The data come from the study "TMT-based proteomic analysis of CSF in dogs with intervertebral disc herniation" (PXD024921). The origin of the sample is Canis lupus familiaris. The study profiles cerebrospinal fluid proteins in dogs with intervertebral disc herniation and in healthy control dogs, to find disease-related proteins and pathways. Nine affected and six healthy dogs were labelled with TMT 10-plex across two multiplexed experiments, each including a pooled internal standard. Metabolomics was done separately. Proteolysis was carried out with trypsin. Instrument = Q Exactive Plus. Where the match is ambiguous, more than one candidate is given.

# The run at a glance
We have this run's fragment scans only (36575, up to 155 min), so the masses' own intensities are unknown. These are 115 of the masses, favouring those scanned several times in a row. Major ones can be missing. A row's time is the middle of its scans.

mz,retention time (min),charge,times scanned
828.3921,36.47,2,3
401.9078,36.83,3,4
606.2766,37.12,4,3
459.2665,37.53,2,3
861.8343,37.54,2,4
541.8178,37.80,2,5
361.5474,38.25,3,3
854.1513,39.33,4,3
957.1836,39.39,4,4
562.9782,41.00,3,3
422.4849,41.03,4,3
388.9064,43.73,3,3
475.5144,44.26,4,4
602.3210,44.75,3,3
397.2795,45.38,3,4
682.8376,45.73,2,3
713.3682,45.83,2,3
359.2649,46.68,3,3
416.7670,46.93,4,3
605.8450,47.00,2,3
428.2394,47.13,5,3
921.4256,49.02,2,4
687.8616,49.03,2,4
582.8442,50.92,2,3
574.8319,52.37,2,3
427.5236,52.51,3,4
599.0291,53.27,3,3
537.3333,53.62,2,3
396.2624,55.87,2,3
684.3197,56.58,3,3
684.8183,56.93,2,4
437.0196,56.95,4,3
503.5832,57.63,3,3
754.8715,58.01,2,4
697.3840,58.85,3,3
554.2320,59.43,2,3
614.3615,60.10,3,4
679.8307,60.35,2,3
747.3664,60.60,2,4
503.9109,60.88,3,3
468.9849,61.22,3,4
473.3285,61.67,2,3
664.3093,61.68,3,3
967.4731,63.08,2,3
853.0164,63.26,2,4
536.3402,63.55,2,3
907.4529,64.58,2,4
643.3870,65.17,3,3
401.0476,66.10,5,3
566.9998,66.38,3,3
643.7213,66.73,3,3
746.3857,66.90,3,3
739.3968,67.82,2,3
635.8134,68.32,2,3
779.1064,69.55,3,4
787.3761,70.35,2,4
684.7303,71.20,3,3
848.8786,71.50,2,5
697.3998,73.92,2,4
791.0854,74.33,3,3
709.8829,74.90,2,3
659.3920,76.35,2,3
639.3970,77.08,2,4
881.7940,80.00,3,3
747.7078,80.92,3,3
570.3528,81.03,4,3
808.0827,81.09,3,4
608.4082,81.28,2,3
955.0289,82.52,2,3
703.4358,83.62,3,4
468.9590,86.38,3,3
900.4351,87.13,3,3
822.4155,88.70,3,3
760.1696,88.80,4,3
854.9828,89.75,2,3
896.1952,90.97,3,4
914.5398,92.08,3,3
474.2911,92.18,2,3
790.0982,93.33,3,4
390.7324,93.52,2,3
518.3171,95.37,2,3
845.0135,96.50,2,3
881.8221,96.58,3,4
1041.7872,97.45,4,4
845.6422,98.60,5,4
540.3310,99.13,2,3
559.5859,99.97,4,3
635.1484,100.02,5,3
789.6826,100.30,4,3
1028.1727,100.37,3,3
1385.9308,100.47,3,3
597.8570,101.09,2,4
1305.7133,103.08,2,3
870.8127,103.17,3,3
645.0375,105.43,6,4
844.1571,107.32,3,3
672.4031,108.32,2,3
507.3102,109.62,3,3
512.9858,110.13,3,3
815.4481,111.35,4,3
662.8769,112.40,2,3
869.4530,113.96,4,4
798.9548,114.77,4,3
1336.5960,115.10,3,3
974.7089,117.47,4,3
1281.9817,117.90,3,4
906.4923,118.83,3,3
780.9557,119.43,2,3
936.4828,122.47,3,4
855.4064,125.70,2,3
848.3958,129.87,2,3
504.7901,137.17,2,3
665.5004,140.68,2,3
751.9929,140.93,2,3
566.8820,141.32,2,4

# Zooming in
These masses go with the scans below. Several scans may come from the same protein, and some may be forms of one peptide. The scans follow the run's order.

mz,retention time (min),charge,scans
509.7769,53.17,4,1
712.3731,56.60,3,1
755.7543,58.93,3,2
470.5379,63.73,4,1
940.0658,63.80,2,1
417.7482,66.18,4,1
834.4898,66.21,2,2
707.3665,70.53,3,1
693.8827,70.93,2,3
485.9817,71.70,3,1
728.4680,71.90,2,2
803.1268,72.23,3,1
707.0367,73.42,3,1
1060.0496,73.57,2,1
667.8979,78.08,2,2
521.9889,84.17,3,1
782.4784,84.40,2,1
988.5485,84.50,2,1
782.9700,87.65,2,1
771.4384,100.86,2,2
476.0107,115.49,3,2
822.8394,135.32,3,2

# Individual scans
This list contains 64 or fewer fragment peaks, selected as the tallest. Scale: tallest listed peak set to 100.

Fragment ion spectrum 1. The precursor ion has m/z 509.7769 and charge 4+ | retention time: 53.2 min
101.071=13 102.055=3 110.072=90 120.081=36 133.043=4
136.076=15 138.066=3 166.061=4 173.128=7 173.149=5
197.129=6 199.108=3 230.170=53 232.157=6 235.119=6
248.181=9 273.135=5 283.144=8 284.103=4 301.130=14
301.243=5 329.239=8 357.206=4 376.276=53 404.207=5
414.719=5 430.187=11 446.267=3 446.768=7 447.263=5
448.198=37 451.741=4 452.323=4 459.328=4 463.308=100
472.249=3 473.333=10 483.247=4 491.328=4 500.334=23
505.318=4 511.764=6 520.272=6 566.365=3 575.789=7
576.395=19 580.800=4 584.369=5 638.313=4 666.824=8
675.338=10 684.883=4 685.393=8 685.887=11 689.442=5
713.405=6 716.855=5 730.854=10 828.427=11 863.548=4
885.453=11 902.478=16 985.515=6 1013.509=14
Proposed sequence: FYHPEK[TMT6plex]EDGQLSK[TMT6plex]
Chance of being right: 99%
Other possibilities: none close
What each peak is: imm. Q = 101.07, imm. E = 102.06, imm. H = 110.07, imm. F = 120.08, imm. Y = 136.08, whole tag = 230.17, y2 2+ = 232.16, int. HP = 235.12, int. YH-CO = 273.14, a2 = 283.14, int. YH = 301.13, y1 = 376.28, b3-H2O = 430.19, b3 = 448.20, y2 = 463.31, y3 = 576.40, b7 2+ = 580.80, b8 2+ = 638.31, b9 2+ = 666.82, int. PEK[TMT6plex]E = 713.41, b10 2+ = 730.85, int. PEK[TMT6plex]ED = 828.43, int. PEK[TMT6plex]EDG = 885.45

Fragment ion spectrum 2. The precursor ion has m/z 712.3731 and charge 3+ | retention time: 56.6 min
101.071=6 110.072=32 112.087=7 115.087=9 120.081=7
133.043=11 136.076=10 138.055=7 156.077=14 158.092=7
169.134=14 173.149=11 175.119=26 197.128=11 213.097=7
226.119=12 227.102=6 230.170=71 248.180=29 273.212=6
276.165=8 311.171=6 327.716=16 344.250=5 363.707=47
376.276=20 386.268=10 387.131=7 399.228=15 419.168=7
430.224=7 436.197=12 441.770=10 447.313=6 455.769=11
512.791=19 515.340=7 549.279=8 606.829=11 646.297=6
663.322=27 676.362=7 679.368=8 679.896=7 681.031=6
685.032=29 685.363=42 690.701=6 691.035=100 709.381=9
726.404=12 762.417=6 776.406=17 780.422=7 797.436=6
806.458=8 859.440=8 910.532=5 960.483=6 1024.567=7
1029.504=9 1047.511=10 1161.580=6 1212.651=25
Proposed sequence: [TMT6plex]-RPQDALNSM[Oxidation]TLNIC[Carbamidomethyl]TR
Chance of being right: 90%
Other possibilities: none close
What each peak is: imm. Q = 101.07, imm. R-NH3 = 112.09, imm. C(cam) = 133.04, y1-NH3 = 158.09, y1 = 175.12, whole tag = 230.17, y2 = 276.17, b4 2+ = 363.71, b1 = 386.27, b5 2+ = 399.23, y3-NH3 = 419.17, y7-H2O 2+ = 430.22, y3 = 436.20, b6 2+ = 455.77, b7 2+ = 512.79, y4 = 549.28, y5-NH3 = 646.30, y5 = 663.32, p-CH4SO 3+ = 691.04, b4-NH3 = 709.38, b4 = 726.40, y6 = 776.41, b5-NH3 = 780.42, b5 = 797.44, y7-H2O = 859.44, b6 = 910.53, b7 = 1024.57

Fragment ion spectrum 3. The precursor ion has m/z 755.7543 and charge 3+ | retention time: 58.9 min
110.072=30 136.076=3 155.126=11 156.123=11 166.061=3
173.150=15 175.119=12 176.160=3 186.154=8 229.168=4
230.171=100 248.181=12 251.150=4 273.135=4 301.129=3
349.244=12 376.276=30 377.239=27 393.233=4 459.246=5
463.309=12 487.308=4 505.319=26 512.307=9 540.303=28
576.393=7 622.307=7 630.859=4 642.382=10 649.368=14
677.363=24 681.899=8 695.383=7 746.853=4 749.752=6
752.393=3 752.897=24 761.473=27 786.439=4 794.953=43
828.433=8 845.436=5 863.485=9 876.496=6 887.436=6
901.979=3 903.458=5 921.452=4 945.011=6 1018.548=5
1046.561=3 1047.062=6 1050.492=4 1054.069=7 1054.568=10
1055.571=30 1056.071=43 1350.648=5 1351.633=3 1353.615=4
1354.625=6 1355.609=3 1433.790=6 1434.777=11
Against scan 1, this peptide measures about 229.16 Da heavier. Shared peaks include that scan's y1, y2 and y3. Moved by the same mass, divided by the ion's charge: scan 1's b3 to 677.36, b7 2+ to 695.38, b8 2+ to 752.90, b10 2+ to 845.44.
Proposed sequence: [TMT6plex]-FYHPEK[TMT6plex]EDGQLSK[TMT6plex]
Chance of being right: 99%
Other possibilities: none close
What each peak is: imm. H = 110.07, imm. Y = 136.08, whole tag = 230.17, int. YH-CO = 273.14, int. YH = 301.13, a1 = 349.24, y1 = 376.28, b1 = 377.24, y2 = 463.31, int. EK[TMT6plex] = 487.31, a2 = 512.31, b2 = 540.30, y3 = 576.39, b6 2+ = 630.86, a3 = 649.37, b3 = 677.36, y8 2+ = 681.90, b7 2+ = 695.38, p-H2O 3+ = 749.75, b8 2+ = 752.90, y5 = 761.47, y10-NH3 2+ = 786.44, y10 2+ = 794.95, int. PEK[TMT6plex]ED = 828.43, b10 2+ = 845.44, y11 2+ = 863.49, y6 = 876.50, b11 2+ = 901.98, b5 = 903.46, y12 2+ = 945.01

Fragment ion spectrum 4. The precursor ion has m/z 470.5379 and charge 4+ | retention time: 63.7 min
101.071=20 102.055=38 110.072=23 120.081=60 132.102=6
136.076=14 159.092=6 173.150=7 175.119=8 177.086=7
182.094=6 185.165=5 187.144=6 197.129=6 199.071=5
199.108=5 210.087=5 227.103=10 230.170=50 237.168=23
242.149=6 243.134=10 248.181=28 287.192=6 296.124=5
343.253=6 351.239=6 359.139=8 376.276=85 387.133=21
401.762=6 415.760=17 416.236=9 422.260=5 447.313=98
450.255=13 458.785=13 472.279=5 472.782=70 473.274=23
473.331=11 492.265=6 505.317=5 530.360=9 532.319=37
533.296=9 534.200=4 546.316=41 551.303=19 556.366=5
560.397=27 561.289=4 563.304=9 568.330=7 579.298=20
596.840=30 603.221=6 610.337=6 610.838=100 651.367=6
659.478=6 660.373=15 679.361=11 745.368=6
Proposed sequence: [TMT6plex]-K[TMT6plex]NENFEVIAK[TMT6plex]
Chance of being right: 99%
Other possibilities: none close
What each peak is: imm. E = 102.06, imm. F = 120.08, whole tag = 230.17, b2 2+ = 351.24, y1 = 376.28, b3 2+ = 415.76, y2 = 447.31, b4 2+ = 472.78, b5 2+ = 546.32, y3 = 560.40, b6 2+ = 610.84, b7-H2O 2+ = 651.37, b7 2+ = 660.37

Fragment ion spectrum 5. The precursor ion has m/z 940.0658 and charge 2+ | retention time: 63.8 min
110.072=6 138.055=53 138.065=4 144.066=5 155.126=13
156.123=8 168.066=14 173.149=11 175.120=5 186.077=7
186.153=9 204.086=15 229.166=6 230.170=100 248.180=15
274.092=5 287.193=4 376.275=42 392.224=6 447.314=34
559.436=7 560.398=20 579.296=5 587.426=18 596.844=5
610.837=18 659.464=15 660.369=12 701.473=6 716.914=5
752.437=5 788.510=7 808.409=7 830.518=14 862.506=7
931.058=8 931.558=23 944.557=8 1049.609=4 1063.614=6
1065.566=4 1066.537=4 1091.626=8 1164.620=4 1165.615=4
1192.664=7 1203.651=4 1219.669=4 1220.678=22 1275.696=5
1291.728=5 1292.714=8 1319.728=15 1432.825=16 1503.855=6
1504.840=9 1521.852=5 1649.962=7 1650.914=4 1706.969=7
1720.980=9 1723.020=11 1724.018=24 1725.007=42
Same neutral mass as scan 4, in a different charge state and at about the same time. Recurring here: that scan's b6 2+, b7 2+, y1, y2 and y3.
Proposed sequence: [TMT6plex]-K[TMT6plex]NENFEVIAK[TMT6plex]
Chance of being right: 99%
Other possibilities: none close
What each peak is: whole tag = 230.17, y1 = 376.28, y2 = 447.31, a1 = 559.44, y3 = 560.40, b1 = 587.43, b6 2+ = 610.84, y4 = 659.46, b7 2+ = 660.37, b2 = 701.47, b8 2+ = 716.91, b9 2+ = 752.44, y5 = 788.51, b3 = 830.52, p-H2O 2+ = 931.06, p-NH3 2+ = 931.56, b4 = 944.56, y7 = 1049.61, b5 = 1091.63, b6-NH3 = 1203.65, b6 = 1220.68, y9-NH3 = 1275.70, y9 = 1292.71, b7 = 1319.73, b8 = 1432.83, b9 = 1503.86

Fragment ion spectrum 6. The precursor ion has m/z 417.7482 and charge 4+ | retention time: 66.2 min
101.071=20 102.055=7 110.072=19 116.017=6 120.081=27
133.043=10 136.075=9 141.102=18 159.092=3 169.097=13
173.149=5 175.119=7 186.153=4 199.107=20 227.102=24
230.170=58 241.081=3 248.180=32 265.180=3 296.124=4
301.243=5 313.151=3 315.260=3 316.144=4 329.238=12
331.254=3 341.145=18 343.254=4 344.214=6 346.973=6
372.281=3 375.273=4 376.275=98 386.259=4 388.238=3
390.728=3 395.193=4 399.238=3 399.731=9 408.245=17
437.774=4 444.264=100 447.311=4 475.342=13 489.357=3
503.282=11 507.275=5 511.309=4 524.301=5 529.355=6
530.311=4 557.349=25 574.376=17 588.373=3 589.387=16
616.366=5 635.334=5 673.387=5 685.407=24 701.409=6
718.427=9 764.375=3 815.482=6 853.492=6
Proposed sequence: [TMT6plex]-VDIQPAPENVK[TMT6plex]
Chance of being right: 99%
Other possibilities: none close
What each peak is: imm. Q = 101.07, imm. E = 102.06, int. PA-CO = 141.10, int. PA = 169.10, int. PE-CO = 199.11, int. PE = 227.10, whole tag = 230.17, a1 = 301.24, b1 = 329.24, int. PEN = 341.15, y1 = 376.28, int. PAPE = 395.19, y5-H2O 2+ = 399.24, y5-NH3 2+ = 399.73, y5 2+ = 408.25, b2 = 444.26, y2 = 475.34, a3 = 529.36, b3 = 557.35, y3 = 589.39, b4 = 685.41, y4 = 718.43, y5 = 815.48, b6 = 853.49

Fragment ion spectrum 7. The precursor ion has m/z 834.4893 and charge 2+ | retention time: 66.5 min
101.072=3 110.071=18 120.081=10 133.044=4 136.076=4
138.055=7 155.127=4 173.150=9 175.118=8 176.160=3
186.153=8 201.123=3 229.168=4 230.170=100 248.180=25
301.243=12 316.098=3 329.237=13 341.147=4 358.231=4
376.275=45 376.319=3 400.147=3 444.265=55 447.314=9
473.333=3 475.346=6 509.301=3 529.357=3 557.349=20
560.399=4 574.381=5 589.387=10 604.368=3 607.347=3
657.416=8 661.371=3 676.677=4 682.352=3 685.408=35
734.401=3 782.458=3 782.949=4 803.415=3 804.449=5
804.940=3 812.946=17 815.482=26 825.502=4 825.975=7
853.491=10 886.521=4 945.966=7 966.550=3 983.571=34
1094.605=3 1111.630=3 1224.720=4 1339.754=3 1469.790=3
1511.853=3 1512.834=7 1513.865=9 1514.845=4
The same neutral mass as scan 6, in a different charge state and at about the same time. The peaks in common include scan 6's b2, b3, b4, b6, y1, y2, y3 and y5.
Proposed sequence: [TMT6plex]-VDIQPAPENVK[TMT6plex]
Chance of being right: 99%
Other possibilities: none close
What each peak is: imm. Q = 101.07, whole tag = 230.17, a1 = 301.24, b1 = 329.24, int. PEN = 341.15, y1 = 376.28, b2 = 444.27, y2 = 475.35, a3 = 529.36, b3 = 557.35, y3 = 589.39, a4 = 657.42, y10-H2O 2+ = 661.37, b4 = 685.41, b5 = 782.46, y5 = 815.48, a6 = 825.50, p-NH3 2+ = 825.98, b6 = 853.49, y6 = 886.52, y7-NH3 = 966.55, y7 = 983.57, y8-NH3 = 1094.61, y8 = 1111.63, y9 = 1224.72

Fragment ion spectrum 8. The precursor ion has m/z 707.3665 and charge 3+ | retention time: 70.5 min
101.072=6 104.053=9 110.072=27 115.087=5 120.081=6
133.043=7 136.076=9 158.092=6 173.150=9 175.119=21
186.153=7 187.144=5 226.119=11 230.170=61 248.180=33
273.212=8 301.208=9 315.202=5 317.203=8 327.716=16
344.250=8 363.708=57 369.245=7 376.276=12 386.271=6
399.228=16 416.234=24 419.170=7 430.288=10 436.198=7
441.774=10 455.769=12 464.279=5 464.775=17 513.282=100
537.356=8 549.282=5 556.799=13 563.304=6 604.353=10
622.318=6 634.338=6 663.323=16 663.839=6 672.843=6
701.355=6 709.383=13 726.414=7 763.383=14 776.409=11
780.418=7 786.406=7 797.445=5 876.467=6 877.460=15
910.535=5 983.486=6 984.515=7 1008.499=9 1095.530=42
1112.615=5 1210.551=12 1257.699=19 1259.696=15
Relative to scan 2, the neutral mass is about 15.02 Da lighter. The peaks in common include scan 2's b5 2+, b6, b6 2+, y1, y3, y4, y5 and y6.
Proposed sequence: [TMT6plex]-RPQDALN[Deamidated]SMTLNIC[Carbamidomethyl]TR
Chance of being right: 99%
Other possibilities: none close
What each peak is: imm. Q = 101.07, imm. M = 104.05, imm. C(cam) = 133.04, y1-NH3 = 158.09, y1 = 175.12, int. PQ = 226.12, whole tag = 230.17, b4 2+ = 363.71, b1 = 386.27, b5 2+ = 399.23, y3-NH3 = 419.17, y3 = 436.20, b6 2+ = 455.77, b7 2+ = 513.28, y4 = 549.28, b8 2+ = 556.80, b9 2+ = 622.32, y5 = 663.32, b10-H2O 2+ = 663.84, b10 2+ = 672.84, p-H2O 3+ = 701.36, b4-NH3 = 709.38, b4 = 726.41, y6 = 776.41, b5-NH3 = 780.42, b12 2+ = 786.41, b5 = 797.45, y7 = 877.46, b6 = 910.54, y8 = 1008.50, y9 = 1095.53, y10 = 1210.55

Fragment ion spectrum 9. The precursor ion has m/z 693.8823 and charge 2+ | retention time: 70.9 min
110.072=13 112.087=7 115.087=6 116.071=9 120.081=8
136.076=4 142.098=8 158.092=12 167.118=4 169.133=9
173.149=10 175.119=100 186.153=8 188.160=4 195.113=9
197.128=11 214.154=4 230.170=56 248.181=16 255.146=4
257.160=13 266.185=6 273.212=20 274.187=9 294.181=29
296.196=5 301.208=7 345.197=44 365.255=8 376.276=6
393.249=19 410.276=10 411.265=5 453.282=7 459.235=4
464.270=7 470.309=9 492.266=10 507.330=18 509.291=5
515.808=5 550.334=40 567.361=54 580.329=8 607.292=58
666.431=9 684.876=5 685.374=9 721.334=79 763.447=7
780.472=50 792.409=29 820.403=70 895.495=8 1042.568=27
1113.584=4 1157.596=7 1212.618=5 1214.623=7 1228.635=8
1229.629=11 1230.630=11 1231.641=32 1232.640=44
Proposed sequence: [TMT6plex]-DFDNVPPVVR
Chance of being right: 99%
Other possibilities: none close
What each peak is: imm. R-NH3 = 112.09, imm. F = 120.08, y1-NH3 = 158.09, int. PP-CO = 167.12, int. VP-CO = 169.13, y1 = 175.12, int. PP = 195.11, int. VP = 197.13, whole tag = 230.17, y2-NH3 = 257.16, y2 = 274.19, int. VPP = 294.18, int. PVV = 296.20, b1 = 345.20, int. VPPV = 393.25, y4-NH3 = 453.28, a2 = 464.27, y4 = 470.31, b2 = 492.27, y5-NH3 = 550.33, y5 = 567.36, b3 = 607.29, y6 = 666.43, p-H2O 2+ = 684.88, p-NH3 2+ = 685.37, b4 = 721.33, y7-NH3 = 763.45, y7 = 780.47, a5 = 792.41, b5 = 820.40, y8 = 895.50, y9 = 1042.57, b8 = 1113.58

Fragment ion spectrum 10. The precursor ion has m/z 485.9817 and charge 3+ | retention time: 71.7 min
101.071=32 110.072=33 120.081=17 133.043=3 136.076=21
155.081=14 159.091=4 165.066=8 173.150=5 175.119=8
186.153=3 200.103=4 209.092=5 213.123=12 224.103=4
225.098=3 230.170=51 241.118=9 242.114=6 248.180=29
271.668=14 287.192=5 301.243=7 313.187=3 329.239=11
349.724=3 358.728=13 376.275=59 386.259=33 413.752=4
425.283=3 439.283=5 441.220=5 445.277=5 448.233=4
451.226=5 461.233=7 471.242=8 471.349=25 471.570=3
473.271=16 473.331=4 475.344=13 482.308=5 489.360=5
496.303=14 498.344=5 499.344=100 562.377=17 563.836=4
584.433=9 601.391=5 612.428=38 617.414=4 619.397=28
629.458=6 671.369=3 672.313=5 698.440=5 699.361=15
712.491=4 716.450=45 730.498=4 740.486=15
Proposed sequence: [TMT6plex]-VGLIQPGSVK[TMT6plex]
Chance of being right: 99%
Other possibilities: none close
What each peak is: imm. Q = 101.07, int. PG = 155.08, int. PGS-H2O = 224.10, whole tag = 230.17, int. PGS = 242.11, a1 = 301.24, b1 = 329.24, y5-H2O 2+ = 349.72, y5 2+ = 358.73, y1 = 376.28, b2 = 386.26, y6-H2O 2+ = 413.75, a3 = 471.35, y2 = 475.34, b3 = 499.34, y3 = 562.38, a4 = 584.43, y4-H2O = 601.39, b4 = 612.43, y4 = 619.40, y5-H2O = 698.44, a5 = 712.49, y5 = 716.45, b5 = 740.49

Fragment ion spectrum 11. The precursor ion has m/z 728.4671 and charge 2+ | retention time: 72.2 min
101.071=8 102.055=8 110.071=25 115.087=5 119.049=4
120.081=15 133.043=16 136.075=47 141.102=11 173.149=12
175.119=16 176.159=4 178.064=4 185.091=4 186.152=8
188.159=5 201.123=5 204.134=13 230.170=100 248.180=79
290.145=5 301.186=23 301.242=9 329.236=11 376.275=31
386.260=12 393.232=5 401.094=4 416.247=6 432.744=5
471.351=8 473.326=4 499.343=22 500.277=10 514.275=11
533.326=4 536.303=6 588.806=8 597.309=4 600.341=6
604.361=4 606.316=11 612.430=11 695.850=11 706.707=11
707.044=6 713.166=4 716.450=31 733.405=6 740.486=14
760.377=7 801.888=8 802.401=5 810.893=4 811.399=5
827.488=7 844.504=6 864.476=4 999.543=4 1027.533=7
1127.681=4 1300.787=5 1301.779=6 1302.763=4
The same neutral mass as scan 10, at another charge and at about the same time. Recurring here: scan 10's b1, b2, b3, b4, b5, y1 and y5.
Proposed sequence: [TMT6plex]-VGLIQPGSVK[TMT6plex]
Chance of being right: 99%
Other possibilities: none close
What each peak is: imm. Q = 101.07, whole tag = 230.17, a1 = 301.24, b1 = 329.24, y1 = 376.28, b2 = 386.26, a3 = 471.35, b3 = 499.34, b4 = 612.43, y5 = 716.45, b5 = 740.49, y6-NH3 = 827.49, y6 = 844.50

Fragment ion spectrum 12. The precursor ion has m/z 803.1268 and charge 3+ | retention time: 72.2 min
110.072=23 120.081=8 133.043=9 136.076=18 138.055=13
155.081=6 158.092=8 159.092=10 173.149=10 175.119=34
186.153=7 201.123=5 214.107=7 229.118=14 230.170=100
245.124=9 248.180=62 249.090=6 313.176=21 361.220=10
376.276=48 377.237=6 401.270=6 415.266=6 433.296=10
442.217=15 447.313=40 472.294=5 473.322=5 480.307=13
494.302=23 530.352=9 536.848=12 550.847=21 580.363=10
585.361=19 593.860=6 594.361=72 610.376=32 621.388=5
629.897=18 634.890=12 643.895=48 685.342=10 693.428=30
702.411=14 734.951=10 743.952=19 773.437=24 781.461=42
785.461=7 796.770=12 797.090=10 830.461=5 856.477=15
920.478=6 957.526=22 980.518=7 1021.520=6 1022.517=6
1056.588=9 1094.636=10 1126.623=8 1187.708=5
Proposed sequence: [TMT6plex]-GK[TMT6plex]GQGTLSVVTM[Oxidation]YYAK[TMT6plex] as its M+1 isotope
Chance of being right: 99%
Other possibilities: none close
What each peak is: imm. Y = 136.08, int. LS = 201.12, whole tag = 230.17, int. TM[Oxidation] = 249.09, y1 = 376.28, b4 2+ = 415.27, y2 = 447.31, b6 2+ = 494.30, b7 2+ = 550.85, b8-H2O 2+ = 585.36, b8 2+ = 594.36, y3 = 610.38, b9-H2O 2+ = 634.89, b9 2+ = 643.90, b10 2+ = 693.43, b11-H2O 2+ = 734.95, b11 2+ = 743.95, y4 = 773.44, p-CH4SO 3+ = 781.46, y5-CH4SO = 856.48, y5 = 920.48, y6-CH4SO = 957.53, y6 = 1021.52, y6 isotope = 1022.52, y7-CH4SO = 1056.59, b8 = 1187.71

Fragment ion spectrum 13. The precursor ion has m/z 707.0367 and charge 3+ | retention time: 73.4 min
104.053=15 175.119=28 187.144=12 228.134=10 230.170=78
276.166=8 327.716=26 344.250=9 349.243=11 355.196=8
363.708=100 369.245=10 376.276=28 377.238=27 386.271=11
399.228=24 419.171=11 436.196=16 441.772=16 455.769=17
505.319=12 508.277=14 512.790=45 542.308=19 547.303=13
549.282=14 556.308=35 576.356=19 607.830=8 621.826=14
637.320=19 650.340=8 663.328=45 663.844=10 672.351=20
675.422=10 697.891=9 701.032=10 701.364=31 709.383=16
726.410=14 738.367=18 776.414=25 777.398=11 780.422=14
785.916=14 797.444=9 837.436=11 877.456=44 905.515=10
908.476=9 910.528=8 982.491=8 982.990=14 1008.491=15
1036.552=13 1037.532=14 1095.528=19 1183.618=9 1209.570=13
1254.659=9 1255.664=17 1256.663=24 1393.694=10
Relative to scan 8, the neutral mass is about 0.99 Da lighter. Shared peaks include scan 8's y1, y3, y4, y5, y6, y7, y8 and y9. Moved by the same mass, divided by the ion's charge: scan 8's b7 2+ to 512.79, b8 2+ to 556.31, b9 2+ to 621.83, b10 2+ to 672.35, b12 2+ to 785.92.
Proposed sequence: [TMT6plex]-RPQDALNSMTLNIC[Carbamidomethyl]TR
Chance of being right: 99%
Other possibilities: none close
What each peak is: imm. M = 104.05, y1 = 175.12, int. LN = 228.13, whole tag = 230.17, y2 = 276.17, b4-NH3 2+ = 355.20, b4 2+ = 363.71, b1 = 386.27, b5 2+ = 399.23, y3-NH3 = 419.17, y3 = 436.20, b6 2+ = 455.77, b7 2+ = 512.79, b8-H2O 2+ = 547.30, y4 = 549.28, b8 2+ = 556.31, b9 2+ = 621.83, y5 = 663.33, b10-NH3 2+ = 663.84, b10 2+ = 672.35, p-H2O 3+ = 701.03, p-NH3 3+ = 701.36, b4-NH3 = 709.38, b4 = 726.41, y6 = 776.41, b12-NH3 2+ = 777.40, b5-NH3 = 780.42, b12 2+ = 785.92, b5 = 797.44, y7 = 877.46, b6 = 910.53, y8 = 1008.49, y9 = 1095.53, y10 = 1209.57, y12 = 1393.69
Probable second peptide in the scan: [TMT6plex]-FMETVAEK[TMT6plex] (2+, m/z 706.90): y1 = 376.28, y2 = 505.32, b2 = 508.28, y3 = 576.36, b3 = 637.32, y4 = 675.42, b4 = 738.37, b5 = 837.44, y6 = 905.52, b6 = 908.48, y7 = 1036.55

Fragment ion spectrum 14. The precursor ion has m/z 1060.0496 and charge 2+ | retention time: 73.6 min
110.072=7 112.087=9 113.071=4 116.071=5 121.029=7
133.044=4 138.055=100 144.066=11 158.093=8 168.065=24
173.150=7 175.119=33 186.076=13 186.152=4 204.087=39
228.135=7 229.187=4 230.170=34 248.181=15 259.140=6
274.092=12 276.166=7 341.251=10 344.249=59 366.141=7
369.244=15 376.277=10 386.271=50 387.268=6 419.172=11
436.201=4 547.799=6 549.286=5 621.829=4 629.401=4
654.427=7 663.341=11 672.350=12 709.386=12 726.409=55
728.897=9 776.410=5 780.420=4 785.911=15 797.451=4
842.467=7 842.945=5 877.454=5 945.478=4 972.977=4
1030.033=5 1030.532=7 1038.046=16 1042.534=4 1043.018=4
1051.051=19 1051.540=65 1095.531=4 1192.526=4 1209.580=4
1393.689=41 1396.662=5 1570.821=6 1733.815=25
The same neutral mass as scan 13, in a different charge state and at about the same time. Shared peaks include that scan's y2, y3, y4, y6, y7, y9, y10 and y12.
Proposed sequence: [TMT6plex]-RPQDALNSMTLNIC[Carbamidomethyl]TR
Chance of being right: 99%
Other possibilities: none close
What each peak is: imm. R-NH3 = 112.09, imm. C(cam) = 133.04, y1-NH3 = 158.09, y1 = 175.12, int. LN = 228.14, whole tag = 230.17, y2-NH3 = 259.14, y2 = 276.17, b1 = 386.27, y3-NH3 = 419.17, y3 = 436.20, b8-NH3 2+ = 547.80, y4 = 549.29, b9 2+ = 621.83, b10-H2O 2+ = 663.34, b10 2+ = 672.35, b4-NH3 = 709.39, b4 = 726.41, b11 2+ = 728.90, y6 = 776.41, b5-NH3 = 780.42, b12 2+ = 785.91, b5 = 797.45, b13 2+ = 842.47, y7 = 877.45, b15 2+ = 972.98, p-H2O 2+ = 1051.05, p-NH3 2+ = 1051.54, y9 = 1095.53, y10-NH3 = 1192.53, y10 = 1209.58, y12 = 1393.69, b12 = 1570.82, y15 = 1733.82

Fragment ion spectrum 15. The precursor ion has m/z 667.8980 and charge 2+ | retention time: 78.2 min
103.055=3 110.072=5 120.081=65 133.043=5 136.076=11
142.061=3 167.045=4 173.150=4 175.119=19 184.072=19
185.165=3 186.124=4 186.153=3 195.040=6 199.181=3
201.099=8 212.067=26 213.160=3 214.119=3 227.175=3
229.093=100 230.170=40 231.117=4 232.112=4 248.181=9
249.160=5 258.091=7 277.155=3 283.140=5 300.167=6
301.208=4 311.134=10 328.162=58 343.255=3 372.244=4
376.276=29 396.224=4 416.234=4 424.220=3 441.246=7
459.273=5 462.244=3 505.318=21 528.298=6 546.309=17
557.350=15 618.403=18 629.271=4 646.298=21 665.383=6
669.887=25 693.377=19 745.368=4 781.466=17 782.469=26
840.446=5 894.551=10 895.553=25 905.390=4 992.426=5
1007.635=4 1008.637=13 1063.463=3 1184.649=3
Proposed sequence: NNVILYLEK[TMT6plex]
Chance of being right: 99%
Other possibilities: none close
What each peak is: imm. Y = 136.08, int. VI-CO = 185.17, int. NV-CO = 186.12, int. IL-CO = 199.18, a2 = 201.10, b2-NH3 = 212.07, int. VI = 213.16, int. NV = 214.12, int. IL = 227.18, b2 = 229.09, whole tag = 230.17, int. LY-CO = 249.16, int. LY = 277.16, a3 = 300.17, b3-NH3 = 311.13, b3 = 328.16, y1 = 376.28, b4-NH3 = 424.22, b4 = 441.25, y2 = 505.32, y3 = 618.40, y4 = 781.47, y5 = 894.55, y6 = 1007.64

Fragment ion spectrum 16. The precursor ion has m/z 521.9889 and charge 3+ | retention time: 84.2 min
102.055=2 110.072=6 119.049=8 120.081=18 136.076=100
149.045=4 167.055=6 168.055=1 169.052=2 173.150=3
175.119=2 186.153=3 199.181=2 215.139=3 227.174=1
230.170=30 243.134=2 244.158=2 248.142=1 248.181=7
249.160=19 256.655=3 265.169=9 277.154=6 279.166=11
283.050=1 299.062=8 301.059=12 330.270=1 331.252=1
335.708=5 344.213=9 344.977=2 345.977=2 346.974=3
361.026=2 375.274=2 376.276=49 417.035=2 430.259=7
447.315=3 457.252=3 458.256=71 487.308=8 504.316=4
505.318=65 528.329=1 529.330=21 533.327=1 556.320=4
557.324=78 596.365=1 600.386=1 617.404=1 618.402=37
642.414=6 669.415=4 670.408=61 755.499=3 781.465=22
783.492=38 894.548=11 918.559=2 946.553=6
Compared with scan 15, the neutral mass is about 229.16 Da heavier. Recurring here: scan 15's y1, y2, y3, y4 and y5. Moved by the same mass: scan 15's b2 to 458.26, b3 to 557.32, b4 to 670.41.
Proposed sequence: [TMT6plex]-NNVILYLEK[TMT6plex]
Chance of being right: 99%
Other possibilities: none close
What each peak is: imm. E = 102.06, imm. Y = 136.08, int. IL-CO = 199.18, int. LE-CO = 215.14, int. IL = 227.17, whole tag = 230.17, int. LE = 243.13, y2-H2O 2+ = 244.16, int. LY-CO = 249.16, int. LY = 277.15, b1 = 344.21, y1 = 376.28, a2 = 430.26, b2 = 458.26, y2-H2O = 487.31, y6 2+ = 504.32, y2 = 505.32, a3 = 529.33, b3 = 557.32, y3-H2O = 600.39, y3 = 618.40, a4 = 642.41, b4 = 670.41, a5 = 755.50, y4 = 781.47, b5 = 783.49, y5 = 894.55, a6 = 918.56, b6 = 946.55

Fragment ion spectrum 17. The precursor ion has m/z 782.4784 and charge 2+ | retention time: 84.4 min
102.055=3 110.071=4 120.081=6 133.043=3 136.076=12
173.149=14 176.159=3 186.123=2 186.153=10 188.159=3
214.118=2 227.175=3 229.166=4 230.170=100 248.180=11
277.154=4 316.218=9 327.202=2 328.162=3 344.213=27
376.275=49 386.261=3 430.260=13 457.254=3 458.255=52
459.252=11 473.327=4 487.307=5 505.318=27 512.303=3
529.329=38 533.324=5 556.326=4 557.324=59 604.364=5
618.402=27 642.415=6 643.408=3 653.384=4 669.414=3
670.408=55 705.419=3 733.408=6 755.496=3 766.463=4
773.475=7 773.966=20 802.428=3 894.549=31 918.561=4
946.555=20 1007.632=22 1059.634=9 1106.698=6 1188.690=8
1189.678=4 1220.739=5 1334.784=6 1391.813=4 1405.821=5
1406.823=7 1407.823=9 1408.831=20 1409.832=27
Same neutral mass as scan 16, in a different charge state and at about the same time. Shared peaks include that scan's b2, b3, b4, b6, y1, y2, y3 and y5.
Proposed sequence: [TMT6plex]-NNVILYLEK[TMT6plex]
Chance of being right: 99%
Other possibilities: none close
What each peak is: imm. E = 102.06, imm. Y = 136.08, int. NV-CO = 186.12, int. NV = 214.12, int. IL = 227.18, whole tag = 230.17, int. LY = 277.15, a1 = 316.22, int. NVI = 327.20, b1 = 344.21, y1 = 376.28, a2 = 430.26, b2 = 458.26, y2-H2O = 487.31, y2 = 505.32, a3 = 529.33, b3 = 557.32, y3 = 618.40, a4 = 642.42, b4-NH3 = 653.38, b4 = 670.41, b5-NH3 = 766.46, p-H2O 2+ = 773.48, p-NH3 2+ = 773.97, y5 = 894.55, a6 = 918.56, b6 = 946.56, y6 = 1007.63, b7 = 1059.63, y7 = 1106.70, b8 = 1188.69, y8 = 1220.74

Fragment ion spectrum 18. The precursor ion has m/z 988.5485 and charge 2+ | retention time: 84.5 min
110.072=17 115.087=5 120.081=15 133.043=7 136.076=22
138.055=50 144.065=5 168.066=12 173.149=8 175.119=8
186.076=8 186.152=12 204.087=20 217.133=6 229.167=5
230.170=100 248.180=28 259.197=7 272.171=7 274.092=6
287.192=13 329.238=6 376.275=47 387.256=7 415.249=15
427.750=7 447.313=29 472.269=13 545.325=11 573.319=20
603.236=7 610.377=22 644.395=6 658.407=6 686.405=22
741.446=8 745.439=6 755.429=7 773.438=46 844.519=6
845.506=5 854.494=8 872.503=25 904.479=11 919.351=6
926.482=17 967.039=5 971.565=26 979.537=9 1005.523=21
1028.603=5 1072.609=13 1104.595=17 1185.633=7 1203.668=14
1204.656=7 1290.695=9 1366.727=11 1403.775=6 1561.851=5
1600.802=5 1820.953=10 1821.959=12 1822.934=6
Proposed sequence: [TMT6plex]-GQGTLSVVTMYYAK[TMT6plex]
Chance of being right: 99%
Other possibilities: none close
What each peak is: imm. Y = 136.08, whole tag = 230.17, a1 = 259.20, b1 = 287.19, y1 = 376.28, a2 = 387.26, b2 = 415.25, y2 = 447.31, b3 = 472.27, a4 = 545.33, b4 = 573.32, y3 = 610.38, a5 = 658.41, b5 = 686.41, a6 = 745.44, b6-H2O = 755.43, b6 = 773.44, b7-H2O = 854.49, b7 = 872.50, y5 = 904.48, b8 = 971.57, p-H2O 2+ = 979.54, y6 = 1005.52, b9 = 1072.61, y7 = 1104.60, b10-H2O = 1185.63, b10 = 1203.67, y9 = 1290.70, b11 = 1366.73, y10 = 1403.78, y12 = 1561.85, b13 = 1600.80

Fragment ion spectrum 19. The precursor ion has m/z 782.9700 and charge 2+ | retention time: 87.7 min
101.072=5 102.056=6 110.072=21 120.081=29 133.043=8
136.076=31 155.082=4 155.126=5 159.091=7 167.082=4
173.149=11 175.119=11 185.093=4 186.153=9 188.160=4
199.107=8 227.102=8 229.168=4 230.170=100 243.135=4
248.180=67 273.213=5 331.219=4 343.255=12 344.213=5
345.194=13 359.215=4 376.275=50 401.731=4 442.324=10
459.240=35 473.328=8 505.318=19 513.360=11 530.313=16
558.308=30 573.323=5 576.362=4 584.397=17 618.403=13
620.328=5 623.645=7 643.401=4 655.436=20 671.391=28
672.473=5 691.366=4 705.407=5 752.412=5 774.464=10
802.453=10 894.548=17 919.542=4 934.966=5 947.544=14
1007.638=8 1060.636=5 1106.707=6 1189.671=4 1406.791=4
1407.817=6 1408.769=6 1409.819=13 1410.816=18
Compared with scan 16, the neutral mass is about 0.98 Da heavier. The peaks in common include that scan's b1, y1, y2, y3 and y5. Moved by the same mass: that scan's b2 to 459.24, b3 to 558.31, b4 to 671.39, b6 to 947.54.
Proposed sequence: [TMT6plex]-NN[Deamidated]VILYLEK[TMT6plex]
Chance of being right: 60%
Other possibilities: [TMT6plex]-N[Deamidated]NVILYLEK[TMT6plex], 35%
Localization is not certain.
What each peak is (first sequence): imm. E = 102.06, imm. Y = 136.08, whole tag = 230.17, b1 = 344.21, y1 = 376.28, b2 = 459.24, y2 = 505.32, a3 = 530.31, b3 = 558.31, y3 = 618.40, a4 = 643.40, b4 = 671.39, p-NH3 2+ = 774.46, y5 = 894.55, a6 = 919.54, b6 = 947.54, y6 = 1007.64, b7 = 1060.64, y7 = 1106.71, b8 = 1189.67

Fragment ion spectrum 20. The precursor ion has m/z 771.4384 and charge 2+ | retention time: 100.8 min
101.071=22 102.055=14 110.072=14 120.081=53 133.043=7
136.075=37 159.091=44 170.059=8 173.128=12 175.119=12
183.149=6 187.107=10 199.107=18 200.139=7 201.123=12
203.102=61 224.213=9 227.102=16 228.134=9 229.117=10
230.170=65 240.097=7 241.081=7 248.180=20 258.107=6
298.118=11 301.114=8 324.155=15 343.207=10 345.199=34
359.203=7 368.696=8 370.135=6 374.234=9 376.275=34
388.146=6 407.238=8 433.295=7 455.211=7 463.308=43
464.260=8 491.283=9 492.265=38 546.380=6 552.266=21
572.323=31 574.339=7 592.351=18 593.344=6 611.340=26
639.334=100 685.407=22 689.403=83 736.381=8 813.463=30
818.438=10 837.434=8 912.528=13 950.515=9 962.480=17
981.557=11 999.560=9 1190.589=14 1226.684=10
Proposed sequence: [TMT6plex]-DLNLQVSINLPS
Chance of being right: 99%
Other possibilities: none close
What each peak is: imm. Q = 101.07, y2 = 203.10, whole tag = 230.17, b1 = 345.20, b3 = 572.32, b4 = 685.41, b5 = 813.46, b6 = 912.53, b7-H2O = 981.56, b7 = 999.56, b9 = 1226.68

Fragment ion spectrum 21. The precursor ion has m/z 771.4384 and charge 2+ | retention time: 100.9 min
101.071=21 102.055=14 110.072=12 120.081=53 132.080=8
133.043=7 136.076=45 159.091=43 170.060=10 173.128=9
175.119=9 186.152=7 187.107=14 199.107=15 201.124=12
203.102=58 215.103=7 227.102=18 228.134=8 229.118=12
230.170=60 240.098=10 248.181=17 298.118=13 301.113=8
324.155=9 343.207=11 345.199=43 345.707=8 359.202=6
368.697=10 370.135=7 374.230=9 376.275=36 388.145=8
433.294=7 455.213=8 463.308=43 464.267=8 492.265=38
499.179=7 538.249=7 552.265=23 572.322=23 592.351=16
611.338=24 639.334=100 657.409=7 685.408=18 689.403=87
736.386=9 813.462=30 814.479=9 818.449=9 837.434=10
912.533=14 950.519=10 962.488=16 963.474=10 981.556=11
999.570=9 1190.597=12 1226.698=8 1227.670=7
The same precursor as scan 20 and at about the same time. Shared peaks include scan 20's b1, b3, b4, b5, b6, b7, b9 and y2.
Proposed sequence: [TMT6plex]-DLNLQVSINLPS
Chance of being right: 99%
Other possibilities: none close
What each peak is: imm. Q = 101.07, y2 = 203.10, whole tag = 230.17, b1 = 345.20, b3 = 572.32, a4 = 657.41, b4 = 685.41, b5 = 813.46, b6 = 912.53, b7-H2O = 981.56, b7 = 999.57, b9 = 1226.70

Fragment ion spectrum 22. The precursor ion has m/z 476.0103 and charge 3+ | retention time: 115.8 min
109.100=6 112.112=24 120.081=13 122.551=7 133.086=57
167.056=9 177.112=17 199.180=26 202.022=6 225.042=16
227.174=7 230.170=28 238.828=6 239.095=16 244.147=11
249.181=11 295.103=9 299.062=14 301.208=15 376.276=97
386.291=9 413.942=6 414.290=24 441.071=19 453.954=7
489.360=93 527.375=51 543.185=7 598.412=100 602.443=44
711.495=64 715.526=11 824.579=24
Proposed sequence: [TMT6plex]-ALLALLLLK[TMT6plex]
Chance of being right: 99%
Other possibilities: none close
What each peak is: int. LL-CO = 199.18, int. LL = 227.17, whole tag = 230.17, b1 = 301.21, y1 = 376.28, b2 = 414.29, y2 = 489.36, b3 = 527.38, b4 = 598.41, y3 = 602.44, b5 = 711.50, y4 = 715.53, b6 = 824.58

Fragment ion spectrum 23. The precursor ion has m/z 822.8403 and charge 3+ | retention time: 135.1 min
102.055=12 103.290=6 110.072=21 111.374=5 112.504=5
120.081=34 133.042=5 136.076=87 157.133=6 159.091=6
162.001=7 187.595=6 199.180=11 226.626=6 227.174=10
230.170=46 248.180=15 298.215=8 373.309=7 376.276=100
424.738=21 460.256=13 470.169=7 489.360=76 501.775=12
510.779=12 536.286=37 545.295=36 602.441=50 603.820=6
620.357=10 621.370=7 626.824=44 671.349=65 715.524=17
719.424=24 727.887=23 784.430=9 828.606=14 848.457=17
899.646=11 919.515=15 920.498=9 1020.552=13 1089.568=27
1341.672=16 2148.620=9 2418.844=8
Relative to scan 22, the neutral mass is about 1040.49 Da heavier. Recurring here: scan 22's y1, y2, y3 and y4. Moved by the same mass: that scan's b1 to 1341.67 (b10 here).
Proposed sequence: [TMT6plex]-LYNVEATSYALLALLLLK[TMT6plex]
Chance of being right: 99%
Other possibilities: none close
What each peak is: imm. E = 102.06, imm. Y = 136.08, int. LL-CO = 199.18, int. LL = 227.17, whole tag = 230.17, y1 = 376.28, y2 = 489.36, y3 = 602.44, b3 = 620.36, y4 = 715.52, b4 = 719.42, y5 = 828.61, b5 = 848.46, y6 = 899.65, b6 = 919.52, b7 = 1020.55, b8-H2O = 1089.57, b10 = 1341.67

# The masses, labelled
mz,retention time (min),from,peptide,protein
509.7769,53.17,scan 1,FYHPEK[TMT6plex]EDGQLSK[TMT6plex],Complement C3 (A0A8C0NYP3)
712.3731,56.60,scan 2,[TMT6plex]-RPQDALNSM[Oxidation]TLNIC[Carbamidomethyl]TR,Complement C3 (A0A8C0NYP3)
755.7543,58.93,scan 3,[TMT6plex]-FYHPEK[TMT6plex]EDGQLSK[TMT6plex],Complement C3 (A0A8C0NYP3)
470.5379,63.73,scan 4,[TMT6plex]-K[TMT6plex]NENFEVIAK[TMT6plex],Complement C3 (A0A8C0NYP3)
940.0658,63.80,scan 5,[TMT6plex]-K[TMT6plex]NENFEVIAK[TMT6plex],Complement C3 (A0A8C0NYP3)
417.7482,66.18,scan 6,[TMT6plex]-VDIQPAPENVK[TMT6plex],Complement C3 (A0A8C0NYP3)
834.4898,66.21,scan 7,[TMT6plex]-VDIQPAPENVK[TMT6plex],Complement C3 (A0A8C0NYP3)
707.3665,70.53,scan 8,[TMT6plex]-RPQDALN[Deamidated]SMTLNIC[Carbamidomethyl]TR,Complement C3 (A0A8C0NYP3)
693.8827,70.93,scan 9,[TMT6plex]-DFDNVPPVVR,Complement C3 (A0A8C0NYP3)
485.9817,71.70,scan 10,[TMT6plex]-VGLIQPGSVK[TMT6plex],Complement C3 (A0A8C0NYP3)
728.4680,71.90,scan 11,[TMT6plex]-VGLIQPGSVK[TMT6plex],Complement C3 (A0A8C0NYP3)
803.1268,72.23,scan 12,[TMT6plex]-GK[TMT6plex]GQGTLSVVTM[Oxidation]YYAK[TMT6plex] as its M+1 isotope,Complement C3 (A0A8C0NYP3)
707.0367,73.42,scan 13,[TMT6plex]-RPQDALNSMTLNIC[Carbamidomethyl]TR,Complement C3 (A0A8C0NYP3)
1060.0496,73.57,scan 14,[TMT6plex]-RPQDALNSMTLNIC[Carbamidomethyl]TR,Complement C3 (A0A8C0NYP3)
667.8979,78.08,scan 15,NNVILYLEK[TMT6plex],Complement C3 (A0A8C0NYP3)
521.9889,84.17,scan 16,[TMT6plex]-NNVILYLEK[TMT6plex],Complement C3 (A0A8C0NYP3)
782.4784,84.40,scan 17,[TMT6plex]-NNVILYLEK[TMT6plex],Complement C3 (A0A8C0NYP3)
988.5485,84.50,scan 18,[TMT6plex]-GQGTLSVVTMYYAK[TMT6plex],Complement C3 (A0A8C0NYP3)
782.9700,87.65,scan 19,[TMT6plex]-NN[Deamidated]VILYLEK[TMT6plex] (site uncertain),Complement C3 (A0A8C0NYP3)
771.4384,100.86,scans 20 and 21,[TMT6plex]-DLNLQVSINLPS,Complement C3 (A0A8C0NYP3)
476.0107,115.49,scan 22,[TMT6plex]-ALLALLLLK[TMT6plex],Complement C3 (A0A8C0NYP3)
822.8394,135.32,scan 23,[TMT6plex]-LYNVEATSYALLALLLLK[TMT6plex],Complement C3 (A0A8C0NYP3)

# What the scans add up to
- Scans 1, 2, 3, 4, 5, 6, 7, 8, 9, 10, 11, 12, 13, 14, 15, 16, 17, 18, 19, 20, 21, 22 and 23: 12 peptides of Complement C3 (C3, A0A8C0NYP3). These scans cover residues 1277-1304, 1341-1352, 1376-1401, 1415-1441, 1492-1500, 1519-1528 and 1542-1554 of its 1713 residues.